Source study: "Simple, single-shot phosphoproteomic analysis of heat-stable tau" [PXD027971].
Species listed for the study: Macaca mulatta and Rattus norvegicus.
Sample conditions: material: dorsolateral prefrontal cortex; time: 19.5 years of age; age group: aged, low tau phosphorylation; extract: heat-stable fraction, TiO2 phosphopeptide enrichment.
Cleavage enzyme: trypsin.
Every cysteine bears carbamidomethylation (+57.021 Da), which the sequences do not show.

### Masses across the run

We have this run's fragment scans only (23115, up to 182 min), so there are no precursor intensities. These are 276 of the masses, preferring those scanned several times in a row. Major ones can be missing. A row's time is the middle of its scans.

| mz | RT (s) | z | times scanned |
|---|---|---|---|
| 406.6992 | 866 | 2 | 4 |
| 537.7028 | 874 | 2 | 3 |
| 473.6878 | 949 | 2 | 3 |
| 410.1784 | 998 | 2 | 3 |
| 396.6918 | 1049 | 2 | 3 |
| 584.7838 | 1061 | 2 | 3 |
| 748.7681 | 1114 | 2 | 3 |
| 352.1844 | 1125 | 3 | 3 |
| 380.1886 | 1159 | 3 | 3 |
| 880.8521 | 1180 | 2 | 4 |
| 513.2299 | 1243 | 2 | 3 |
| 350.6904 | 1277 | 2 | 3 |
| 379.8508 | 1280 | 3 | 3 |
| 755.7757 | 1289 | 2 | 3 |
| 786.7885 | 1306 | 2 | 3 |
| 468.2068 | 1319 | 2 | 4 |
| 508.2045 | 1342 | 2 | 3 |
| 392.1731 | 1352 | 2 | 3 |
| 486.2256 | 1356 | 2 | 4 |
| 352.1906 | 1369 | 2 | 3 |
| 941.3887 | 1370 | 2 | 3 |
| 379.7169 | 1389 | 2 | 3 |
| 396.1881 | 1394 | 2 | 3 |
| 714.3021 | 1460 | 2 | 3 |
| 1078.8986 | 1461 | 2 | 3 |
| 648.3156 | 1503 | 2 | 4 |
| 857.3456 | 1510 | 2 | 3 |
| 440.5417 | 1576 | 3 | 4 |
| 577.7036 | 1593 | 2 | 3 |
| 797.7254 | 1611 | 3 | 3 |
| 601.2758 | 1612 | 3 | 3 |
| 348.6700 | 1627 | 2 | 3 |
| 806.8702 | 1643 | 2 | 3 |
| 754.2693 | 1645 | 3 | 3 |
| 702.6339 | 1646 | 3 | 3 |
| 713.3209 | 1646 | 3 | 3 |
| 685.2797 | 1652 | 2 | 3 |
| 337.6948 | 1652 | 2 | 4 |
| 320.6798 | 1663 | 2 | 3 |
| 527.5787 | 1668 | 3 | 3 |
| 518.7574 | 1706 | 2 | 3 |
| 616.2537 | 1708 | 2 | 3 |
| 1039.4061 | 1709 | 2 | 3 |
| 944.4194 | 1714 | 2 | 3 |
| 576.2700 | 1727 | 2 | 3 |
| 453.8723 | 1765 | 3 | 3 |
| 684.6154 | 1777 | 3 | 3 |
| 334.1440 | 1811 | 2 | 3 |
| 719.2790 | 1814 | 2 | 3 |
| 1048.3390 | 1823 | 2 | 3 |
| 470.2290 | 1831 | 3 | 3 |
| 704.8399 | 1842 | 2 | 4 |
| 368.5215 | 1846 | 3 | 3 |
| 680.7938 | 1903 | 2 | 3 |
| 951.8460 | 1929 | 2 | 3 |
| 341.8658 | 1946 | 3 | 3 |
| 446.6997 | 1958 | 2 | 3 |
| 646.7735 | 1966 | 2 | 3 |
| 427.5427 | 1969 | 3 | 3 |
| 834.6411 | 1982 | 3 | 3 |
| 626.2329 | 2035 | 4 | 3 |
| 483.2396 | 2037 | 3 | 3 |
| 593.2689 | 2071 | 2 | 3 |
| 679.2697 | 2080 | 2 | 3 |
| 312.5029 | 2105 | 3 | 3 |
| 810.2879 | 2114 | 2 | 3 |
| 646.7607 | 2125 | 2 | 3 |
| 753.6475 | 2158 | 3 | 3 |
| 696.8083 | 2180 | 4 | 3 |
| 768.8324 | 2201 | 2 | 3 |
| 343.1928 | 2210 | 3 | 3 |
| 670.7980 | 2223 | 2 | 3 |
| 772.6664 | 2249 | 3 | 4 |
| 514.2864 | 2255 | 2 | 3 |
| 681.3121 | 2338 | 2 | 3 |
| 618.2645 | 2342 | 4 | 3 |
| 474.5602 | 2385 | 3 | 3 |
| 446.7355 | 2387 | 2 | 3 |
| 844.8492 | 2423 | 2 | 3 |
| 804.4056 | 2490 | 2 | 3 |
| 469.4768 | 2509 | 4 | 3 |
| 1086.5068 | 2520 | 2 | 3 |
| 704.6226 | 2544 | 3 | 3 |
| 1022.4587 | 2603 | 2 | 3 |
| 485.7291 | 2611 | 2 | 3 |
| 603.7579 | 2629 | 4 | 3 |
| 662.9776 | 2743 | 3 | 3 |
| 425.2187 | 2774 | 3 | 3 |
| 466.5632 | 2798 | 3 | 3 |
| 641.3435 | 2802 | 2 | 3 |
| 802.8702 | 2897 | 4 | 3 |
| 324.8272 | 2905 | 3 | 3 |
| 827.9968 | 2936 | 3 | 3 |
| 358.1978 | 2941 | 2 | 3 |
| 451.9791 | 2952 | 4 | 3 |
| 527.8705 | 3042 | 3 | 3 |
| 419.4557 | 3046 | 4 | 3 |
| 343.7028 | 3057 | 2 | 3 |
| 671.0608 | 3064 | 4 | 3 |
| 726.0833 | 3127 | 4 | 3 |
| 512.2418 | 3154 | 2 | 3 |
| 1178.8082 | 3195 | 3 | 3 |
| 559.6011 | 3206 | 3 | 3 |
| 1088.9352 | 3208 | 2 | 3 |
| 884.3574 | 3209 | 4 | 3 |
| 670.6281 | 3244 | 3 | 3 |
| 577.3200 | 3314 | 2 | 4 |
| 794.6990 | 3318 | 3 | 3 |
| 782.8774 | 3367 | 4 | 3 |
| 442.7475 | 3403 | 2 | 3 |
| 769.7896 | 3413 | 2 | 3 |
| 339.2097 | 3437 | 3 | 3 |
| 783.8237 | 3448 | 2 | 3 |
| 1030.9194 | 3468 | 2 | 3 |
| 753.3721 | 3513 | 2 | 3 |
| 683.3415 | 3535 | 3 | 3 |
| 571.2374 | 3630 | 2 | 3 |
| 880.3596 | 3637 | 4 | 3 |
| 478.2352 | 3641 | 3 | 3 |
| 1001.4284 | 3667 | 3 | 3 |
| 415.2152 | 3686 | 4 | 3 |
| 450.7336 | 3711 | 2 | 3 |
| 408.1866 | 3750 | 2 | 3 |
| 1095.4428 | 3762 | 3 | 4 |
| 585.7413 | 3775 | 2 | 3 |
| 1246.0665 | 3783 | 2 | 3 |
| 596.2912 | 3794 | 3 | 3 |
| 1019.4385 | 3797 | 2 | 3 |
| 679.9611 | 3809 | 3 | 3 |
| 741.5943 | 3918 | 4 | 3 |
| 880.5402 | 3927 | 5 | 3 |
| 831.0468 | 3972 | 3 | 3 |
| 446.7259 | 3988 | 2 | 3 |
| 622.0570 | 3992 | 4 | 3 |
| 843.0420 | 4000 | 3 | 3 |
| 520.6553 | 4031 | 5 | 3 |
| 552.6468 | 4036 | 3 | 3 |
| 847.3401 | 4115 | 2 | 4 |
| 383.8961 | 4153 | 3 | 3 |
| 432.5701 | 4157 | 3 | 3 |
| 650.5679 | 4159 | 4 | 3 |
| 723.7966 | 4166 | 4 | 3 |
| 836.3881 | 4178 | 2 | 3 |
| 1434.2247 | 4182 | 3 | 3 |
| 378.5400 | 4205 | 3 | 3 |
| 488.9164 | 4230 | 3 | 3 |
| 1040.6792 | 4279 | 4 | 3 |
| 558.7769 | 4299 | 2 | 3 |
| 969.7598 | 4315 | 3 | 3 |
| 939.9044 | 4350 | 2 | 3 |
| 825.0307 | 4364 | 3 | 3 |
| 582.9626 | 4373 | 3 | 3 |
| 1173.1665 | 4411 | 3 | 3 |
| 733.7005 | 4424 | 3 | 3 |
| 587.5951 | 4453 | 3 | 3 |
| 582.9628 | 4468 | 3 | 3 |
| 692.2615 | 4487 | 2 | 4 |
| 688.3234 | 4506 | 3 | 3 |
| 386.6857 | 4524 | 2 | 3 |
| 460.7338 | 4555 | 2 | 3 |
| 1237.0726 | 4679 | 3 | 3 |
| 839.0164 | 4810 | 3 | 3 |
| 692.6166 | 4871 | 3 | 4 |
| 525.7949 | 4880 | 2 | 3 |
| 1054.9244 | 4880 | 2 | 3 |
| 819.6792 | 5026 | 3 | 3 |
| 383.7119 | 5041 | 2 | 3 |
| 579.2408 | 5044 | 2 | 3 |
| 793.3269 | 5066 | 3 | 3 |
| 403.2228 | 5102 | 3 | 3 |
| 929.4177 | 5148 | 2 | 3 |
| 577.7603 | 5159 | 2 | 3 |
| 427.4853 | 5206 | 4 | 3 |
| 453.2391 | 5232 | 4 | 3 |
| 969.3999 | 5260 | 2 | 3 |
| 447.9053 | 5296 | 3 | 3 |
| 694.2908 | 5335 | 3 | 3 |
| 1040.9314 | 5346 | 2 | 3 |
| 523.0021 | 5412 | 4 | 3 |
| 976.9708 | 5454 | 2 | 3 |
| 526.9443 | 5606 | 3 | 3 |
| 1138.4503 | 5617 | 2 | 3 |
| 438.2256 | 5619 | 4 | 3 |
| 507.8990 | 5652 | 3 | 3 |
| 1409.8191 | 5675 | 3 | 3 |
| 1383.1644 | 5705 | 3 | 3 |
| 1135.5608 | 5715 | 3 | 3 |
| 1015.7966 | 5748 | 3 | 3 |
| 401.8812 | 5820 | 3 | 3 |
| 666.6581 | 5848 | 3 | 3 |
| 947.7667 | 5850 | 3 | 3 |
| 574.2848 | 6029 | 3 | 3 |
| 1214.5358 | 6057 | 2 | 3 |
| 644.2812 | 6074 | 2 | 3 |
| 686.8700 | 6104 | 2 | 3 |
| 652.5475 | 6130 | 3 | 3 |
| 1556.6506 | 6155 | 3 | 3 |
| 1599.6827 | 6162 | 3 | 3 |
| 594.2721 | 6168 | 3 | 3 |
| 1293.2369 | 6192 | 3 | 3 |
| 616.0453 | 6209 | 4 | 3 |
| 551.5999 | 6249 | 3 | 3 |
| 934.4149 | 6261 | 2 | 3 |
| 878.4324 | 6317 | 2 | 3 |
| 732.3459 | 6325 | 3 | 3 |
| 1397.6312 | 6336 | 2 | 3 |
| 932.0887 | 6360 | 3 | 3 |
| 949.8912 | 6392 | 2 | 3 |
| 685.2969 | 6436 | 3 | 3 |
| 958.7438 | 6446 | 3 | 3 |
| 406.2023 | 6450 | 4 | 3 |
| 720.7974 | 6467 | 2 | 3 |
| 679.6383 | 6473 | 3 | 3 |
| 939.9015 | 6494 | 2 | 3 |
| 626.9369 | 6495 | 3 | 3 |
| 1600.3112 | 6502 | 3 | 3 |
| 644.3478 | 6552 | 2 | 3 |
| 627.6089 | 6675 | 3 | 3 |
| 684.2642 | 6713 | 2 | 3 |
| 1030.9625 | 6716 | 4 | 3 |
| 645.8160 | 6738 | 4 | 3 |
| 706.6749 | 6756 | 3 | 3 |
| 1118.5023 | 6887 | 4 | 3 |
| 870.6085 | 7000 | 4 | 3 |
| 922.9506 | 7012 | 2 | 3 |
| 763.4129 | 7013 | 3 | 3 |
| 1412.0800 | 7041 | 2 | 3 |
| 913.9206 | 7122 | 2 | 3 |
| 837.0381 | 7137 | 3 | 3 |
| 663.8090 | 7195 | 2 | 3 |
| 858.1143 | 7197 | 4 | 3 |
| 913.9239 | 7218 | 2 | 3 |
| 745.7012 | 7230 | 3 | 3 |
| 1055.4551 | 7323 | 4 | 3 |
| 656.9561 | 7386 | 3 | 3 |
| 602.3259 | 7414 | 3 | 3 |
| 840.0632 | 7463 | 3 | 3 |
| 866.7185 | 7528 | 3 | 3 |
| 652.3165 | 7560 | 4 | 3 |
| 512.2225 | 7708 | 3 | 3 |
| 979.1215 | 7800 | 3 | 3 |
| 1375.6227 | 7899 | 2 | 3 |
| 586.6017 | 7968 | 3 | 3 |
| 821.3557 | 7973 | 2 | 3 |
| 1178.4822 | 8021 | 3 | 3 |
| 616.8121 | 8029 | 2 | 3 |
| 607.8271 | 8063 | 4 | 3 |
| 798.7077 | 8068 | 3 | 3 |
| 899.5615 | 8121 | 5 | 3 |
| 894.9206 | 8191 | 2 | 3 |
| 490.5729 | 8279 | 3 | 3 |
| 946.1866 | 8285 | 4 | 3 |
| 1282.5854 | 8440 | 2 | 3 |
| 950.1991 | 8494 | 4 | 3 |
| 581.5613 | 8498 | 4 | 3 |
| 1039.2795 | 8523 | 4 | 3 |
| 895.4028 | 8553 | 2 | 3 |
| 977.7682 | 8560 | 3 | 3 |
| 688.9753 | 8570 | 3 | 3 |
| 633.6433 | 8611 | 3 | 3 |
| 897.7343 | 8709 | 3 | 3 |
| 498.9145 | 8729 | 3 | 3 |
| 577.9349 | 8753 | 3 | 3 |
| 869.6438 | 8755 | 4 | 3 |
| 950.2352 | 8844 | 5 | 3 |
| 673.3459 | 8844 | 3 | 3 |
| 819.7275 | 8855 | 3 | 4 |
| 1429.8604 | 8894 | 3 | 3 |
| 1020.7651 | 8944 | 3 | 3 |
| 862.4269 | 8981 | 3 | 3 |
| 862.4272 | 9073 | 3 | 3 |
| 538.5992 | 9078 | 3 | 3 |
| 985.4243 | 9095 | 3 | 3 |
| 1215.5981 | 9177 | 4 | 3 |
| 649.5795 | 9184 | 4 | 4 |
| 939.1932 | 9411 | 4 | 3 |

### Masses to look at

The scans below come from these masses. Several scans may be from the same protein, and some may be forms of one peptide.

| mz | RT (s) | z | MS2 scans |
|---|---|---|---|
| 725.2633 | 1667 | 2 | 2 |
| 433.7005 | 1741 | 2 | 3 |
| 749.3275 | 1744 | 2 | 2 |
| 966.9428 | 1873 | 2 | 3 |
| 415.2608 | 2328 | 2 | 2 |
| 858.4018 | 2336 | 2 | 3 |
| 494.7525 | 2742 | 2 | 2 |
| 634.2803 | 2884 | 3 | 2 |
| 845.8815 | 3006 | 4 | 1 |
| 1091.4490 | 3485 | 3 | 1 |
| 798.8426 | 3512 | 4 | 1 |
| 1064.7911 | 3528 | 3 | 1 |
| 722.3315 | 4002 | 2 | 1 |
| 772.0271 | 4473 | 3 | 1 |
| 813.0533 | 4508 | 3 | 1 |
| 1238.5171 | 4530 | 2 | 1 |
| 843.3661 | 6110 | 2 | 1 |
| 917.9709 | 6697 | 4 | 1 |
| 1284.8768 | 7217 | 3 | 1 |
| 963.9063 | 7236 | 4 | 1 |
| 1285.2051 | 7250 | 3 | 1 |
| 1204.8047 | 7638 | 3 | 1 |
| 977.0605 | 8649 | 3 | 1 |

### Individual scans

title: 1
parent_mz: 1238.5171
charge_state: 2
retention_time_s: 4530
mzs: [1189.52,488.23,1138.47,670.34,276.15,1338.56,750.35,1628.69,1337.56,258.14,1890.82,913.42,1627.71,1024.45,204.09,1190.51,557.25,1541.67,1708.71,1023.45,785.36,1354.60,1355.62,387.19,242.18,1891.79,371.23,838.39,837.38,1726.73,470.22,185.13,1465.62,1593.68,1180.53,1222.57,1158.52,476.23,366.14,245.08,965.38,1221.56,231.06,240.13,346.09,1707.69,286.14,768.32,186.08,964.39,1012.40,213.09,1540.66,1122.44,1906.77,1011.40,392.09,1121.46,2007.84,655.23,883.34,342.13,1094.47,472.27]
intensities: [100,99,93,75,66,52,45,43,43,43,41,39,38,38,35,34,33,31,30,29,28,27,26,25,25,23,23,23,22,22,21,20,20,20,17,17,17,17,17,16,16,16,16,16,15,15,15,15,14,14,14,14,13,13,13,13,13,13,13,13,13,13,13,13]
Explained peaks: y10 = 1138.47; b9 = 1023.45; b12 = 1338.56; y10-NH3 = 1121.46; y13-H3PO4 = 1355.62; p-H3PO4++ = 1189.52; b9 isotope = 1024.45
Putative peptide: ISDFGMSREEADGIY(ph)AAS(ph)AGLR
ID confidence: 60%

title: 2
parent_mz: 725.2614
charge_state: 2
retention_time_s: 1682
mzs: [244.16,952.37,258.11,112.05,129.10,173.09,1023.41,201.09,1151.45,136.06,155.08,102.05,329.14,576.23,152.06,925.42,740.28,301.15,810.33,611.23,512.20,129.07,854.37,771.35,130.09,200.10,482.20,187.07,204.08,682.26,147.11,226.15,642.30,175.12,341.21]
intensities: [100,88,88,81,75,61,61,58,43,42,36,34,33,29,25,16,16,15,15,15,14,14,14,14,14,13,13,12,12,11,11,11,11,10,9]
Explained peaks: y1 = 147.11; y2 = 244.16; y4 = 482.20; y5 = 611.23; y6 = 740.28; b2 = 201.09; b3 = 258.11; b4 = 329.14; y1-H2O = 129.10; y1-NH3 = 130.09; y2-H2O = 226.15; y6-H3PO4 = 642.30; y7-H3PO4 = 771.35; y8-H3PO4 = 952.37; y9-H3PO4 = 1023.41; y9-H3PO4++ = 512.20; y11-H3PO4 = 1151.45; y11-H3PO4++ = 576.23; a2 = 173.09; a4 = 301.15; internal GA = 129.07; internal EG = 187.07; internal GAA = 200.10; E immonium = 102.05
Putative peptide: AEGAAT(ph)EEEGT(ph)PK
ID confidence: 99%

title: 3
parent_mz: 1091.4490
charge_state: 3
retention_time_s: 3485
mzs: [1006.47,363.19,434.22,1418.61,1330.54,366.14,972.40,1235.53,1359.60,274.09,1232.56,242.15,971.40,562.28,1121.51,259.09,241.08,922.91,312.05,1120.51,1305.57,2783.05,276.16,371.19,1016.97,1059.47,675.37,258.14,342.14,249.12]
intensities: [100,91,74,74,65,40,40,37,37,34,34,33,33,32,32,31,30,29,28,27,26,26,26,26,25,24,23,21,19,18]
Explained peaks: y2 = 276.16; y3 = 363.19; y4 = 434.22; y5 = 562.28; y6 = 675.37; y10 = 1120.51; y11 = 1235.53; b13 = 1330.54; y2-H2O = 258.14; y13-H3PO4 = 1418.61; y17-H3PO4++ = 922.91; b4-H2O = 342.14; b11-H3PO4 = 1006.47; b13-H3PO4 = 1232.56; internal LQ = 242.15; y10 isotope = 1121.51
Putative peptide: GSSQPASHKGS(ph)PEPSEINS(ph)DDNTDLQASEK
ID confidence: 45%
Not ruled out: GSS(ph)QPASHKGSPEPSEINS(ph)DDNTDLQASEK - 15%; GSSQPAS(ph)HKGSPEPSEINS(ph)DDNTDLQASEK - 10%; GS(ph)SQPASHKGSPEPSEINS(ph)DDNTDLQASEK - 10%

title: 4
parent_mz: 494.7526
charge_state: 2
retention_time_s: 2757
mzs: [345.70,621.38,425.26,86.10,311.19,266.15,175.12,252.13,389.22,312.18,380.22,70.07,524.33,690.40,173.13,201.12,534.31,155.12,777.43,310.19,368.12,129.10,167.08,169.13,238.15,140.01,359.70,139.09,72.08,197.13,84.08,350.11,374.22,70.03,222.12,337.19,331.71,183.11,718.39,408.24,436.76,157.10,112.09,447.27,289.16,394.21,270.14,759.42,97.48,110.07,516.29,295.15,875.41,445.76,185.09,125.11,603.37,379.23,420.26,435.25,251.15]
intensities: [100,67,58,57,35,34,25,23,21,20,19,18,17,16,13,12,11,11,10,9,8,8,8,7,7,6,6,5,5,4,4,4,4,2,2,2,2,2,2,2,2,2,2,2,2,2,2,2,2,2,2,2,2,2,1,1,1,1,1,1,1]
Explained peaks: y1 = 175.12; y2 = 312.18; y3 = 425.26; y4 = 524.33; y5 = 621.38; y5++ = 311.19; y7 = 875.41; b2 = 201.12; b3 = 368.12; y2-NH3 = 295.15; y3-NH3 = 408.24; y6-H3PO4 = 690.40; y6-H3PO4++ = 345.70; y7-H3PO4 = 777.43; y7-H3PO4++ = 389.22; b2-H2O = 183.11; b3-H3PO4 = 270.14; b3-H2O = 350.11; a2 = 173.13; p-H3PO4++ = 445.76; internal PV-CO = 169.13; internal PV = 197.13; internal LH = 251.15; internal PVLH = 447.27; P immonium = 70.07; V immonium = 72.08; L/I immonium = 86.10; H immonium = 110.07; R-NH3 immonium = 112.09
Putative peptide: LSS(ph)PVLHR
ID confidence: 99%

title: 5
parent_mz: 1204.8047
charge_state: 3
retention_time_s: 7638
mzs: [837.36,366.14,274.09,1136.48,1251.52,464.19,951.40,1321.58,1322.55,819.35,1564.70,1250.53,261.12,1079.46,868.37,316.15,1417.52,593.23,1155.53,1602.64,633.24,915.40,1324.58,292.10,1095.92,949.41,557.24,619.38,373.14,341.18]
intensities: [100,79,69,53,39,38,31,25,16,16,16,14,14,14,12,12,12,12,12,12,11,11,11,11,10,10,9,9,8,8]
Explained peaks: y4 = 464.19; y5 = 593.23; y7 = 837.36; y8 = 951.40; y10 = 1079.46; y11 = 1136.48; y12 = 1250.53; y13 = 1321.58; y7-H2O = 819.35; b8-H2O = 915.40; internal PY = 261.12
Putative peptide: GQPYATEWSDDESGNPFGGS(ph)EANGGANPFEDDSK
ID confidence: 20%
Not ruled out: GQPYAT(ph)EWSDDESGNPFGGSEANGGANPFEDDSK - 15%; GQPYATEWSDDES(ph)GNPFGGSEANGGANPFEDDSK - 10%; GQPYATEWS(ph)DDESGNPFGGSEANGGANPFEDDSK - 10%

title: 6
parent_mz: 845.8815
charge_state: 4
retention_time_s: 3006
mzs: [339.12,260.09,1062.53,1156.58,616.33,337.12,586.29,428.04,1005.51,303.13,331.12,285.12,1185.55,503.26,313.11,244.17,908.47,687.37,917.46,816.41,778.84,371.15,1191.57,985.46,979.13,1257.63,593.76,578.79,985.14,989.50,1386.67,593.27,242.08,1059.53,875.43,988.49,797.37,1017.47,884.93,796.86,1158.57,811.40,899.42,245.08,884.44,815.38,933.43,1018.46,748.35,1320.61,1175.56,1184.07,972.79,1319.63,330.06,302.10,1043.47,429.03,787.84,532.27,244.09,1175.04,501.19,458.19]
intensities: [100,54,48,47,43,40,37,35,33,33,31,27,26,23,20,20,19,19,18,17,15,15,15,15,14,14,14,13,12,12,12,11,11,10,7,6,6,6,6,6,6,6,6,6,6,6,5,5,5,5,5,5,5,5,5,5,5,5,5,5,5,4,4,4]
Explained peaks: y2 = 244.17; y6 = 616.33; y7 = 687.37; y8 = 816.41; y9 = 917.46; y10 = 988.49; y11 = 1059.53; y12 = 1156.58; y12++ = 578.79; y13 = 1257.63; y14 = 1386.67; y18++ = 933.43; y31+++ = 1017.47; b3 = 260.09; b4 = 331.12; y18-H3PO4++ = 884.44; y25-H3PO4++ = 1184.07; b3-H2O = 242.08; b4-H2O = 313.11; a4 = 303.13; internal DGA = 244.09; internal PASD = 371.15; internal PASDS = 458.19
Putative peptide: SDGAPASDSKPGSSEAAPS(ph)SKETPAATEAPSSTPK
ID confidence: 45%
Not ruled out: SDGAPASDSKPGSSEAAPSS(ph)KETPAATEAPSSTPK - 35%

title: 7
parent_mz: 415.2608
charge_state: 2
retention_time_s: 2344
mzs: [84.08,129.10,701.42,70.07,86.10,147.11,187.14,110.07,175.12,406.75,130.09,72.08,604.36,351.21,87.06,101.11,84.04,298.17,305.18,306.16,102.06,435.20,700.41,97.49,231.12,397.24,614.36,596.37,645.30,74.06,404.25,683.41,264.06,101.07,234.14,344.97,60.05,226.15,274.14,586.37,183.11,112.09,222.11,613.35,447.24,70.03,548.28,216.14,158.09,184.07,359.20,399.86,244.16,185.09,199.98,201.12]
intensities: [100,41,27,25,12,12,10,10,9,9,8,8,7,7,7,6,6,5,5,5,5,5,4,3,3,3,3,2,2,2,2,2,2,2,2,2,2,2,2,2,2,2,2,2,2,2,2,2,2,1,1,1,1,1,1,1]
Explained peaks: y1 = 147.11; y2 = 234.14; y3 = 305.18; y4 = 404.25; y6 = 604.36; y7 = 701.42; y7++ = 351.21; b2 = 226.15; b6 = 596.37; b7 = 683.41; y1-H2O = 129.10; y1-NH3 = 130.09; a1 = 101.11; p-NH3++ = 406.75; internal PSL = 298.17; internal PSLV = 397.24; S immonium = 60.05; P immonium = 70.07; V immonium = 72.08; K-NH3 immonium = 84.08; L/I immonium = 86.10
Putative peptide: KPSLVASK
ID confidence: 99%

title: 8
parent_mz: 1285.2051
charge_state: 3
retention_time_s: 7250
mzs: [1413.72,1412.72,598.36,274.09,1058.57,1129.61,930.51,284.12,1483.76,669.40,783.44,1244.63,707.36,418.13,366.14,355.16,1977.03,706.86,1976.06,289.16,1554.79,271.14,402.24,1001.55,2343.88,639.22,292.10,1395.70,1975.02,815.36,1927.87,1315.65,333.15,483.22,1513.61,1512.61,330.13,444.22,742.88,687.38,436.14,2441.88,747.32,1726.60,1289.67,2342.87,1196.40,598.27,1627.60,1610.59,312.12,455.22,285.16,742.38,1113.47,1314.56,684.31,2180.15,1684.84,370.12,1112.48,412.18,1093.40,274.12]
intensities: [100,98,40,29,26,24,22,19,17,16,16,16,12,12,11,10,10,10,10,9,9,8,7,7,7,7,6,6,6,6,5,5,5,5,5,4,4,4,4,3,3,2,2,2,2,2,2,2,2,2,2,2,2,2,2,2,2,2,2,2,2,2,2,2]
Explained peaks: y2 = 289.16; y3 = 402.24; y5 = 598.36; y6 = 669.40; y7 = 783.44; y8 = 930.51; y9 = 1001.55; y10 = 1058.57; y11 = 1129.61; y12 = 1244.63; y14 = 1412.72; y14++ = 706.86; y15 = 1483.76; y15++ = 742.38; y16 = 1554.79; b3 = 271.14; b7 = 747.32; b10 = 1112.48; b14 = 1610.59; y14-NH3 = 1395.70; b14-H3PO4 = 1512.61; b22-H3PO4 = 2342.87; internal PAD = 284.12; internal AEE-H2O = 312.12; internal AEE = 330.13; internal NFA = 333.15; internal APAD = 355.16; internal PADAG = 412.18; internal PADAGA = 483.22; y14++ isotope = 707.36; y15++ isotope = 742.88; y14 isotope = 1413.72; b14-H3PO4 isotope = 1513.61; b22-H3PO4 isotope = 2343.88
Putative peptide: GVNFAEEPMHS(ph)DSEDGEEEEAAPADAGAFNAPVINR selected as M+1
ID confidence: 55%
Not ruled out: GVNFAEEPMHSDS(ph)EDGEEEEAAPADAGAFNAPVINR selected as M+1 - 45%

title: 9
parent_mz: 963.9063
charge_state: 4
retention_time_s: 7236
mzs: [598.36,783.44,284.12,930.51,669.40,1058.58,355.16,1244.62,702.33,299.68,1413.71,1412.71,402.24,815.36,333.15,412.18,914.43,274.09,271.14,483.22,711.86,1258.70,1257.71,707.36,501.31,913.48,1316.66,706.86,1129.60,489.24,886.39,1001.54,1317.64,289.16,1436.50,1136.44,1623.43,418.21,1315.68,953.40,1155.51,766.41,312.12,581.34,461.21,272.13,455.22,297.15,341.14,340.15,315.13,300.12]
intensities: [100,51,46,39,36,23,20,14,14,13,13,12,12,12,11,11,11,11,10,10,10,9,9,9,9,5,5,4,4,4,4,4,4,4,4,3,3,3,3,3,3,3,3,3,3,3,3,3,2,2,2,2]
Explained peaks: y2 = 289.16; y3 = 402.24; y4 = 501.31; y5 = 598.36; y5++ = 299.68; y6 = 669.40; y7 = 783.44; y8 = 930.51; y9 = 1001.54; y10 = 1058.58; y11 = 1129.60; y12 = 1244.62; y13 = 1315.68; y14 = 1412.71; y14++ = 706.86; b3 = 271.14; b4 = 418.21; b5 = 489.24; y2-NH3 = 272.13; y5-NH3 = 581.34; y7-NH3 = 766.41; y8-NH3 = 913.48; internal PAD = 284.12; internal ADAG = 315.13; internal NFA = 333.15; internal APAD = 355.16; internal PADAG = 412.18; internal PADAGA = 483.22; y14 isotope = 1413.71
Putative peptide: GVNFAEEPMHS(ph)DSEDGEEEEAAPADAGAFNAPVINR
ID confidence: 45%
Not ruled out: GVNFAEEPMHSDS(ph)EDGEEEEAAPADAGAFNAPVINR - 45%

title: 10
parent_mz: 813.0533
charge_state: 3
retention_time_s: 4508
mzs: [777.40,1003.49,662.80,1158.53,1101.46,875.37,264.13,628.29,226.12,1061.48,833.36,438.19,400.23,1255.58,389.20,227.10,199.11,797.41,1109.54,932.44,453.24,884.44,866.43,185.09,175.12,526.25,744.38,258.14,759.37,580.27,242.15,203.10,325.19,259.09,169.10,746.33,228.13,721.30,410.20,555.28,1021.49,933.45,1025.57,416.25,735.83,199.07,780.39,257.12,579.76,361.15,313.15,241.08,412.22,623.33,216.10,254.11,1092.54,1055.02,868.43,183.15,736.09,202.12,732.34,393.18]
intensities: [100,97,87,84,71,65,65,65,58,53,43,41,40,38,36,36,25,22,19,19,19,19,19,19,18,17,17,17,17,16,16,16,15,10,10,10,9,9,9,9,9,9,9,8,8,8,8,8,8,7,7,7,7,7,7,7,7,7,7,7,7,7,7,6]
Explained peaks: y1 = 175.12; y3 = 400.23; y6 = 721.30; y6++ = 361.15; y8 = 875.37; y8++ = 438.19; y10 = 1101.46; b2 = 242.15; b6 = 555.28; b8 = 797.41; b9 = 884.44; b11 = 1109.54; y6-H3PO4 = 623.33; y8-H3PO4 = 777.40; y8-H3PO4++ = 389.20; y10-H3PO4 = 1003.49; b4-NH3 = 410.20; b9-H2O = 866.43; p-H3PO4+++ = 780.39; internal SP = 185.09; internal PE-CO = 199.11; internal PQ = 226.12; internal PE = 227.10; internal QV = 228.13; internal QQ = 257.12; internal SPQ = 313.15; internal PQV = 325.19; internal SPQV = 412.22; internal PQVQ = 453.24
Putative peptide: LQQGAGLESPQVQPEPGPGS(ph)PQR
ID confidence: 90%

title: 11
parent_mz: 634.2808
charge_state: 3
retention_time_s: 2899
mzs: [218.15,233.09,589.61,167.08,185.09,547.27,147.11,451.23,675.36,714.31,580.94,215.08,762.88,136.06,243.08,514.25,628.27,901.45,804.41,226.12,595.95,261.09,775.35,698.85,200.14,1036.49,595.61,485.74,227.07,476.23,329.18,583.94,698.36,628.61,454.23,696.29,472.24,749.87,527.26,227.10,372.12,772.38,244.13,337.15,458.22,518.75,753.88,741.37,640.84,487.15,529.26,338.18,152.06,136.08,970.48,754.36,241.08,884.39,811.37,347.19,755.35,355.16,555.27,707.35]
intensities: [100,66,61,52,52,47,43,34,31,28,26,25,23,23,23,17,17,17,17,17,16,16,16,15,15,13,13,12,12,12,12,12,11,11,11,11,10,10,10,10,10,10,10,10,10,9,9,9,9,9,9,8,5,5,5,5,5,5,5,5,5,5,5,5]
Explained peaks: y1 = 147.11; y2 = 218.15; y3 = 347.19; y4 = 476.23; y5 = 547.27; y6 = 675.36; y6++ = 338.18; y7 = 804.41; y8 = 901.45; y8++ = 451.23; b2 = 261.09; y2-H2O = 200.14; y3-H2O = 329.18; y4-H2O = 458.22; y5-H2O = 529.26; y9-H3PO4 = 970.48; y9-H3PO4++ = 485.74; b2-H2O = 243.08; b3-H2O = 372.12; b4-H2O = 487.15; b6-H2O = 714.31; a2 = 233.09; internal PE = 227.10; internal DK = 244.13; internal EDKV = 472.24
Putative peptide: EMEDKVTS(ph)PEKAEEAK
ID confidence: 99%

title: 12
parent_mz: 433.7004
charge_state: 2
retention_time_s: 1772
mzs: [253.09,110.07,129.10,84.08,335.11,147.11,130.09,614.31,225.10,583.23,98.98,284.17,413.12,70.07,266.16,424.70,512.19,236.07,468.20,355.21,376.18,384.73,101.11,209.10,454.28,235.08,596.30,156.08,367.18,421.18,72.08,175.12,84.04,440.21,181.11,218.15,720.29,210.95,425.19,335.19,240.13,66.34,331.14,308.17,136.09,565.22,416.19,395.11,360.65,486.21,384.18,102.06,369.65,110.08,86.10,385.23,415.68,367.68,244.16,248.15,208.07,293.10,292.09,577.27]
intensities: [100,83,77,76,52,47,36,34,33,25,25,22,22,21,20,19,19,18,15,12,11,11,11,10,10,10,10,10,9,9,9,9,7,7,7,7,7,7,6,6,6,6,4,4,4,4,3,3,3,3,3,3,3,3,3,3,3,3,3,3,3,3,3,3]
Explained peaks: y1 = 147.11; y2 = 284.17; y3 = 355.21; y4 = 454.28; y5 = 614.31; y6++ = 376.18; b2 = 253.09; b3 = 413.12; b4 = 512.19; b5 = 583.23; b6 = 720.29; b6++ = 360.65; y1-H2O = 129.10; y1-NH3 = 130.09; y2-H2O = 266.16; b2-H2O = 235.08; b3-H2O = 395.11; b5-H2O = 565.22; a2 = 225.10; p-H2O++ = 424.70; internal AH-CO = 181.11; internal AH = 209.10; internal VAH = 308.17; internal CVA = 331.14; internal HCVA = 468.20; V immonium = 72.08; K-NH3 immonium = 84.08; K immonium = 101.11; H immonium = 110.07
Putative peptide: DHCVAHK
ID confidence: 99%

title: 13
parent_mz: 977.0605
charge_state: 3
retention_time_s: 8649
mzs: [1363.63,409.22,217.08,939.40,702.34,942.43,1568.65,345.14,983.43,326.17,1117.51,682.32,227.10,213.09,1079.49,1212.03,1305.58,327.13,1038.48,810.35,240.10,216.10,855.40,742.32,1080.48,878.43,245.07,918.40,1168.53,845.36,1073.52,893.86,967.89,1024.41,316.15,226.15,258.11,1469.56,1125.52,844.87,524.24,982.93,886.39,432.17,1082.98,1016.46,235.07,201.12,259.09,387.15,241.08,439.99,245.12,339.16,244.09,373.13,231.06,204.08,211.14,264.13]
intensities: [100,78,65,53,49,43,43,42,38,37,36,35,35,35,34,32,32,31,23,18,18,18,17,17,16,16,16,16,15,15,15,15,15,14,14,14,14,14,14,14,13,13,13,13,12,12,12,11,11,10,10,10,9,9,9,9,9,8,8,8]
Explained peaks: none
Putative peptide: no reliable match

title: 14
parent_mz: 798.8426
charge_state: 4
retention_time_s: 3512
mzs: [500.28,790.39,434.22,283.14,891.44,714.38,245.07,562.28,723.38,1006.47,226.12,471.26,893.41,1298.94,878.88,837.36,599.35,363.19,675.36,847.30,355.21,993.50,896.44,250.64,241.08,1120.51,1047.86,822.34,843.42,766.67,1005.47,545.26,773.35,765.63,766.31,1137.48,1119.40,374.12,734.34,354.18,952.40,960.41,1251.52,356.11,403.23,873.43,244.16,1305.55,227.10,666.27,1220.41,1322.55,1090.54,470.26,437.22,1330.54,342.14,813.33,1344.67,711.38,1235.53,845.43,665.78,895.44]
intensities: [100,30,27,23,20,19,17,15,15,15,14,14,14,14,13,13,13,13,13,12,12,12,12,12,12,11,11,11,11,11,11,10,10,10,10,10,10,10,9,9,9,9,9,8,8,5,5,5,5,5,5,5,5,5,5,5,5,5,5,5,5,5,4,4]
Explained peaks: y3 = 363.19; y4 = 434.22; y5 = 562.28; y6 = 675.36; y7 = 790.39; y8 = 891.44; y9 = 1005.47; y10 = 1120.51; y11 = 1235.53; y12 = 1322.55; b13 = 1330.54; b13++ = 665.78; b16++ = 822.34; b17++ = 878.88; y5-NH3 = 545.26; y8-H2O = 873.43; y8-H2O++ = 437.22; y12-NH3 = 1305.55; b4-H2O = 342.14; b11-H3PO4 = 1006.47; b16-H3PO4++ = 773.35; b16-H2O++ = 813.33; b13++ isotope = 666.27
Putative peptide: GSSQPASHKGS(ph)PEPSEINSDDNTDLQASEK
ID confidence: 55%
Not ruled out: GSS(ph)QPASHKGSPEPSEINSDDNTDLQASEK - 10%; GSSQPAS(ph)HKGSPEPSEINSDDNTDLQASEK - 10%; GS(ph)SQPASHKGSPEPSEINSDDNTDLQASEK - 10%

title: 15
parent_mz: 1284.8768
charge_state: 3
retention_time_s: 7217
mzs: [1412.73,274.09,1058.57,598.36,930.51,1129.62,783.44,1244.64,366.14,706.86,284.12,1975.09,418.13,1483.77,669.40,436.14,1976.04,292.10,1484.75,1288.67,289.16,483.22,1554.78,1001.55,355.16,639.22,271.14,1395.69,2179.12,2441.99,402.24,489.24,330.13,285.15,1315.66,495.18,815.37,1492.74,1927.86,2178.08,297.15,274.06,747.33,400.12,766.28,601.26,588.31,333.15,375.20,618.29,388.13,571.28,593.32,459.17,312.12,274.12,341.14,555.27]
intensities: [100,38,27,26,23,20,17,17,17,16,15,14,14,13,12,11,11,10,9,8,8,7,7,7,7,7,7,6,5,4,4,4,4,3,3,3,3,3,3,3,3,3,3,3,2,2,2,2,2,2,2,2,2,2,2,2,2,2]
Explained peaks: y2 = 289.16; y3 = 402.24; y5 = 598.36; y6 = 669.40; y7 = 783.44; y8 = 930.51; y9 = 1001.55; y10 = 1058.57; y11 = 1129.62; y12 = 1244.64; y13 = 1315.66; y14 = 1412.73; y14++ = 706.86; y15 = 1483.77; y16 = 1554.78; b3 = 271.14; b5 = 489.24; b6 = 618.29; b7 = 747.33; y14-NH3 = 1395.69; b6-NH3 = 601.26; internal PAD = 284.12; internal AEE = 330.13; internal NFA = 333.15; internal APAD = 355.16; internal EEE = 388.13; internal EEEA = 459.17; internal PADAGA = 483.22
Putative peptide: GVNFAEEPMHS(ph)DSEDGEEEEAAPADAGAFNAPVINR
ID confidence: 55%
Not ruled out: GVNFAEEPMHSDS(ph)EDGEEEEAAPADAGAFNAPVINR - 45%

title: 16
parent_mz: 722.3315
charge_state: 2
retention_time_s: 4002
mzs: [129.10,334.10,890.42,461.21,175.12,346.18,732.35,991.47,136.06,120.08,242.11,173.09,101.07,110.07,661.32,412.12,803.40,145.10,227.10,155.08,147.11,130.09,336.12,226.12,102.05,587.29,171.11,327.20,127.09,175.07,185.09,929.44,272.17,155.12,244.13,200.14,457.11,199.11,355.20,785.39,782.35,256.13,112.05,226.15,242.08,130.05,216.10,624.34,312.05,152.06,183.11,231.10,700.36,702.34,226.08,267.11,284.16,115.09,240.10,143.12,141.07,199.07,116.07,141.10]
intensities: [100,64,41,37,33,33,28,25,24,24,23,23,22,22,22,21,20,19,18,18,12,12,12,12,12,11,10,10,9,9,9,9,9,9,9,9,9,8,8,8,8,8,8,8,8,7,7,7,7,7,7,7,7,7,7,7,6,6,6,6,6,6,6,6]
Explained peaks: y1 = 175.12; y3 = 346.18; y4 = 461.21; y6 = 661.32; y7 = 732.35; y8 = 803.40; y9 = 890.42; y10 = 991.47; b2 = 173.09; y8-H2O = 785.39; y12-H3PO4++ = 587.29; b2-H2O = 155.08; b3-H3PO4 = 242.11; b4-H3PO4 = 355.20; a2 = 145.10
Putative peptide: TAS(ph)LTSAASIDGNR
ID confidence: 90%

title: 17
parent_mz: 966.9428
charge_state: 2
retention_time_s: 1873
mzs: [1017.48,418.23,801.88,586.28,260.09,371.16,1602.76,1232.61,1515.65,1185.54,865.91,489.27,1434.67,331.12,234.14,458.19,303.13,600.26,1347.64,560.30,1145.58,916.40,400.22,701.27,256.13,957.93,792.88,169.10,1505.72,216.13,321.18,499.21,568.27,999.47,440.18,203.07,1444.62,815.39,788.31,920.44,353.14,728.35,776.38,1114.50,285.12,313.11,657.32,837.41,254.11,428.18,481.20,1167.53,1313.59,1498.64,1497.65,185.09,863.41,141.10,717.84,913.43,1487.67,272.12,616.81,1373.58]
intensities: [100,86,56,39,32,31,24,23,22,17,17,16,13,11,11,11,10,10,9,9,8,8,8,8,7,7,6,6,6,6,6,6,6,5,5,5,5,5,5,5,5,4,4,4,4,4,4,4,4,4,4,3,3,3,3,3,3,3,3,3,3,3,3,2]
Explained peaks: y2 = 234.14; y3 = 321.18; y4 = 418.23; y5 = 489.27; y6 = 560.30; y8 = 776.38; y9 = 863.41; y10 = 920.44; y11 = 1017.48; y12 = 1145.58; y13 = 1232.61; y13++ = 616.81; y14 = 1347.64; y15 = 1434.67; y15++ = 717.84; y16 = 1505.72; y17 = 1602.76; y17++ = 801.88; y18++ = 837.41; y19++ = 865.91; b2 = 203.07; b3 = 260.09; b4 = 331.12; b5 = 428.18; b6 = 499.21; b8 = 701.27; b9 = 788.31; b10 = 916.40; b15 = 1373.58; b16 = 1444.62; b17 = 1515.65; y2-H2O = 216.13; y4-H2O = 400.22; y11-H2O = 999.47; y17-H2O++ = 792.88; b4-H2O = 313.11; b6-H2O = 481.20; b17-H2O = 1497.65; b17-NH3 = 1498.64; a4 = 303.13; a17 = 1487.67; p-H2O++ = 957.93; internal AP-CO = 141.10; internal AP = 169.10; internal PS = 185.09; internal EAA-H2O = 254.11; internal PAS = 256.13; internal EAA = 272.12; internal PASD = 371.16; internal PASDS = 458.19; internal PASDSK = 586.28
Putative peptide: SDGAPASDSKPGSSEAAPSSK
ID confidence: 99%

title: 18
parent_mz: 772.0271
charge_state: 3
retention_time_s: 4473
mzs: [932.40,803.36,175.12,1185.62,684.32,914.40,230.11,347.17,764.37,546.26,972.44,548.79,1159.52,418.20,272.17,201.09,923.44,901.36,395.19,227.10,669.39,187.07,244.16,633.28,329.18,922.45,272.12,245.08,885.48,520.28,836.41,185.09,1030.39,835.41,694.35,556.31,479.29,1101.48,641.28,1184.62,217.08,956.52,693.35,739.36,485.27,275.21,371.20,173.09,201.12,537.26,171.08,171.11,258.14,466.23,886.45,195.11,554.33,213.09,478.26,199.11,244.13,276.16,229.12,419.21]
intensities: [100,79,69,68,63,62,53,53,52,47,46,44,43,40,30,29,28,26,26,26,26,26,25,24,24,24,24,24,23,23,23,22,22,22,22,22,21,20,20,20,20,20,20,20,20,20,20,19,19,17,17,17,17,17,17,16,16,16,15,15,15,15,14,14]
Explained peaks: y1 = 175.12; y3 = 347.17; y4 = 418.20; y5 = 546.26; y6 = 633.28; y8 = 901.36; y9 = 1030.39; b3 = 329.18; b5 = 485.27; b6 = 556.31; b7 = 669.39; b9 = 885.48; b10 = 956.52; b13 = 1185.62; y8-H3PO4 = 803.36; y9-H3PO4 = 932.40; y12-H3PO4 = 1159.52; b4-NH3++ = 185.09; b11-H2O++ = 520.28; b12-H2O++ = 548.79; p-H3PO4+++ = 739.36; internal VA = 171.11; internal AT = 173.09; internal EG = 187.07; internal AE = 201.09; internal VE-CO = 201.12; internal TN(deam) = 217.08; internal VE = 229.12; internal ATG = 230.11
Putative peptide: KAEGVALTN(deam)ATGAVES(ph)TSQAGDR
ID confidence: 35%
Not ruled out: KAEGVALTNATGAVES(ph)TSQAGDR selected as M+1 - 30%; KAEGVALTNATGAVEST(ph)SQAGDR selected as M+1 - 20%

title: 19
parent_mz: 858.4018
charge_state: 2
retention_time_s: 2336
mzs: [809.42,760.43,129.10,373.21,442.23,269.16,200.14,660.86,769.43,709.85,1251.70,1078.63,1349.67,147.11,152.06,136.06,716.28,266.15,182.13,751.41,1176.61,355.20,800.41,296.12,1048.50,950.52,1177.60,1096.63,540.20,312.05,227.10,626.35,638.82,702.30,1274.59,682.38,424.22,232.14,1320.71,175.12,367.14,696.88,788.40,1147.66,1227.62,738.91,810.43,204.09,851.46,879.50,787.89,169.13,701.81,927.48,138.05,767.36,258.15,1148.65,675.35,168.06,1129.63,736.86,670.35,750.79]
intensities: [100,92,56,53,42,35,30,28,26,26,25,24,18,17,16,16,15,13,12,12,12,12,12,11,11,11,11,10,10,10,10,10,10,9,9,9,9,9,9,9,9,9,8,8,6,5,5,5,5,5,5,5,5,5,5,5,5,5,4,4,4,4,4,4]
Explained peaks: none
Putative peptide: unassigned

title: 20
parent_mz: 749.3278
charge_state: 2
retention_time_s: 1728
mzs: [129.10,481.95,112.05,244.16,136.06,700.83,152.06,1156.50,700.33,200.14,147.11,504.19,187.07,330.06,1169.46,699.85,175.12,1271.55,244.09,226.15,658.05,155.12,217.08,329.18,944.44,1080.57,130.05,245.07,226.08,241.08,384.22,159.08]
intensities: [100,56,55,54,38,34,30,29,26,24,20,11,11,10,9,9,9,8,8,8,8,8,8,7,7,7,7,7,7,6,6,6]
Explained peaks: y1 = 147.11; y2 = 244.16; y11 = 1169.46; b2 = 200.14; b3 = 329.18; y1-H2O = 129.10; y2-H2O = 226.15; y4-H3PO4 = 384.22; y13-H3PO4 = 1271.55; b12-H3PO4 = 1156.50; p-H3PO4++ = 700.33; p-H3PO4++ isotope = 700.83
Putative peptide: KAEGAATEEEGT(ph)PK
ID confidence: 85%
Not ruled out: KAEGAAT(ph)EEEGTPK - 5%

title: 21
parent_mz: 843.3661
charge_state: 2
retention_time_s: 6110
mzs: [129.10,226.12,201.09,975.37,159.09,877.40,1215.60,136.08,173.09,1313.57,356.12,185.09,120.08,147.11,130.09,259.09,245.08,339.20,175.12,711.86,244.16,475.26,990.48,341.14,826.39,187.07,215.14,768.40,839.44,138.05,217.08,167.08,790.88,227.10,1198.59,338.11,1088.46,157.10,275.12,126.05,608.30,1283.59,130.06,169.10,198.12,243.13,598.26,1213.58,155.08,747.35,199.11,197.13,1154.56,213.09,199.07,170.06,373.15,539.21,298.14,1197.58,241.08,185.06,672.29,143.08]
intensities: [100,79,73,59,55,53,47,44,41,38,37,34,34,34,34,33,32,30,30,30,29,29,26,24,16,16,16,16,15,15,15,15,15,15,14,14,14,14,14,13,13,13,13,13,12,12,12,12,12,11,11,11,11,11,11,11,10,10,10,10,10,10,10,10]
Explained peaks: y1 = 147.11; y2 = 244.16; y5 = 672.29; y8 = 975.37; y9 = 1088.46; y11 = 1313.57; b3 = 373.15; b5 = 598.26; y1-H2O = 129.10; y1-NH3 = 130.09; y8-H3PO4 = 877.40; y9-H3PO4 = 990.48; y11-H3PO4 = 1215.60; y11-H3PO4++ = 608.30; internal PQI = 339.20; internal DPQ = 341.14; F immonium = 120.08; W immonium = 159.09
Putative peptide: WADPQISESNFS(ph)PK
ID confidence: 70%
Not ruled out: WADPQISES(ph)NFSPK - 15%

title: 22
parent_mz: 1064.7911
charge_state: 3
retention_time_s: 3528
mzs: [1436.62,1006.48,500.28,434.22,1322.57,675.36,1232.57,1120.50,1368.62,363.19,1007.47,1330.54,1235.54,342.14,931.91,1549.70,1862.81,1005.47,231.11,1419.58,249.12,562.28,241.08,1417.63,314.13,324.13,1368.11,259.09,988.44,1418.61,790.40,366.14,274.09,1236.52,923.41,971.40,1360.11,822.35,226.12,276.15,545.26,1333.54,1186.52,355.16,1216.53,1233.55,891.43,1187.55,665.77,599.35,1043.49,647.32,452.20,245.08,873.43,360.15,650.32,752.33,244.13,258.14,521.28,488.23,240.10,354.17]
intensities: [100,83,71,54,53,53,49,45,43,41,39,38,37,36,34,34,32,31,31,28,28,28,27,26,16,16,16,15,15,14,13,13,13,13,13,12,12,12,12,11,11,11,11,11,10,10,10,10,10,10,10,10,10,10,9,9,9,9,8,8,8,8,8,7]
Explained peaks: y2 = 276.15; y3 = 363.19; y4 = 434.22; y5 = 562.28; y6 = 675.36; y7 = 790.40; y8 = 891.43; y9 = 1005.47; y10 = 1120.50; y11 = 1235.54; y12 = 1322.57; y13 = 1436.62; y14 = 1549.70; y17 = 1862.81; y17++ = 931.91; b4 = 360.15; b8 = 752.33; b13 = 1330.54; b13++ = 665.77; b16++ = 822.35; y2-H2O = 258.14; y5-NH3 = 545.26; y8-H2O = 873.43; y9-NH3 = 988.44; y13-H2O = 1418.61; y13-NH3 = 1419.58; y17-NH3++ = 923.41; y26-H3PO4++ = 1368.11; b4-H2O = 342.14; b11-H3PO4 = 1006.48; b13-H3PO4 = 1232.57; internal QP = 226.12; internal EPS = 314.13; internal PASHK = 521.28; y26-H3PO4++ isotope = 1368.62
Putative peptide: GSSQPASHKGS(ph)PEPSEINSDDNTDLQASEK
ID confidence: 95%

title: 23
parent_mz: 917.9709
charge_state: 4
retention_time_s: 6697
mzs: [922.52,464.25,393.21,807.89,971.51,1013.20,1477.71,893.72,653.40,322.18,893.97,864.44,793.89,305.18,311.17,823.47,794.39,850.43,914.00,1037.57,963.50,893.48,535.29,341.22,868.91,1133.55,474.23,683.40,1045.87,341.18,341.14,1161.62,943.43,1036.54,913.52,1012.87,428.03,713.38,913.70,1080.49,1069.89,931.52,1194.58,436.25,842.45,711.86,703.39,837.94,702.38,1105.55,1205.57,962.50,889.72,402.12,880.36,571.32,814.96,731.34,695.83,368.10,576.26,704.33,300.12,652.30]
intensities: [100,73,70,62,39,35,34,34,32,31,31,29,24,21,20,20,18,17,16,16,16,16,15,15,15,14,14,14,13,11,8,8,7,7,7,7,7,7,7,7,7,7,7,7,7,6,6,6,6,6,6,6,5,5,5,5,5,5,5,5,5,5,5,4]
Explained peaks: y3 = 305.18; y12++ = 702.38; y17++ = 971.51; b3 = 322.18; b4 = 393.21; b5 = 464.25; b6 = 535.29; b11 = 1105.55; b15 = 1477.71; b16++ = 807.89; b17++ = 864.44; b22++ = 1133.55; y7-H3PO4 = 683.40; y12-H3PO4++ = 653.40; y15-H3PO4++ = 823.47; y17-H3PO4++ = 922.52; y17-H2O++ = 962.50; a5 = 436.25; p-H3PO4++++ = 893.48; internal PAAA = 311.17; internal PQD = 341.14; internal PDK = 341.18; p-H3PO4++++ isotope = 893.72; p-H3PO4++++ 2nd isotope = 893.97
Putative peptide: (pyro)-QLPAAAPDKTEVTGDHIPTPQDLPQRKPS(ph)LVASK
ID confidence: 85%

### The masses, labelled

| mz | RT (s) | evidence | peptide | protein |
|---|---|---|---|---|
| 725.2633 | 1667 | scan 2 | AEGAAT(ph)EEEGT(ph)PK | BASP1 |
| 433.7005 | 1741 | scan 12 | DHCVAHK | Cytochrome b-c1 complex subunit 6 (G7MGR1) |
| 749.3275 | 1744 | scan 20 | KAEGAATEEEGT(ph)PK (site uncertain) | BASP1 |
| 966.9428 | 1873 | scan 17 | SDGAPASDSKPGSSEAAPSSK | BASP1 |
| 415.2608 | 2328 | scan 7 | KPSLVASK | Arpp19 |
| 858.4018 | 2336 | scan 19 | unknown | - |
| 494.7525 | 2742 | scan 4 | LSS(ph)PVLHR | DBN1 |
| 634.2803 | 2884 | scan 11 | EMEDKVTS(ph)PEKAEEAK | Arpp19 |
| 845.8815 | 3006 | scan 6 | SDGAPASDSKPGSSEAAPS(ph)SKETPAATEAPSSTPK (only a guess) | BASP1, if the peptide is right |
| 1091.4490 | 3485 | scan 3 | GSSQPASHKGS(ph)PEPSEINS(ph)DDNTDLQASEK (only a guess) | PRUNE2, if the peptide is right |
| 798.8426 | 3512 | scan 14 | GSSQPASHKGS(ph)PEPSEINSDDNTDLQASEK (site uncertain) | PRUNE2 |
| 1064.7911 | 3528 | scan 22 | GSSQPASHKGS(ph)PEPSEINSDDNTDLQASEK | PRUNE2 |
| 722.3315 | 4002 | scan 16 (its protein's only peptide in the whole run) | TAS(ph)LTSAASIDGNR | NDRG2 (rests on one peptide) |
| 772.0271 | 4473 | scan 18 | KAEGVALTN(deam)ATGAVES(ph)TSQAGDR (modification uncertain) | PACSIN1 |
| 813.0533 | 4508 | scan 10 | LQQGAGLESPQVQPEPGPGS(ph)PQR | CCDC86 |
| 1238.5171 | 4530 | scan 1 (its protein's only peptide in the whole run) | ISDFGMSREEADGIY(ph)AAS(ph)AGLR (uncertain) | Fes, if the peptide is right (rests on one peptide) |
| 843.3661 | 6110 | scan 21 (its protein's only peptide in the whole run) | WADPQISESNFS(ph)PK (site uncertain) | NUDT9 (rests on one peptide) |
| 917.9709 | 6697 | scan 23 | (pyro)-QLPAAAPDKTEVTGDHIPTPQDLPQRKPS(ph)LVASK | Arpp19 |
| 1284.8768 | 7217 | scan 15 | GVNFAEEPMHS(ph)DSEDGEEEEAAPADAGAFNAPVINR (site uncertain) | PRKAR2B |
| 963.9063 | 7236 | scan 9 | GVNFAEEPMHS(ph)DSEDGEEEEAAPADAGAFNAPVINR (site uncertain) | PRKAR2B |
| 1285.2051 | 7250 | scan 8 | GVNFAEEPMHS(ph)DSEDGEEEEAAPADAGAFNAPVINR selected as M+1 (site uncertain) | PRKAR2B |
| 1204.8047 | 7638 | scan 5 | GQPYATEWSDDESGNPFGGS(ph)EANGGANPFEDDSK (only a guess) | PACSIN1, if the peptide is right |
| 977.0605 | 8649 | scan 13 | unknown | - |

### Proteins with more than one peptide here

- Scans 2, 17 and 20: 3 peptides of Brain abundant membrane attached signal protein 1 (BASP1, H9ERL9). These scans cover residues 25-38 and 164-184 of its 227 residues. Scan 6 may belong here too.
- Scans 7, 11 and 23: 3 peptides of cAMP-regulated phosphoprotein 19 (Arpp19, Q712U5, Rattus norvegicus). These scans cover residues 16-31 and 76-109 of its 112 residues.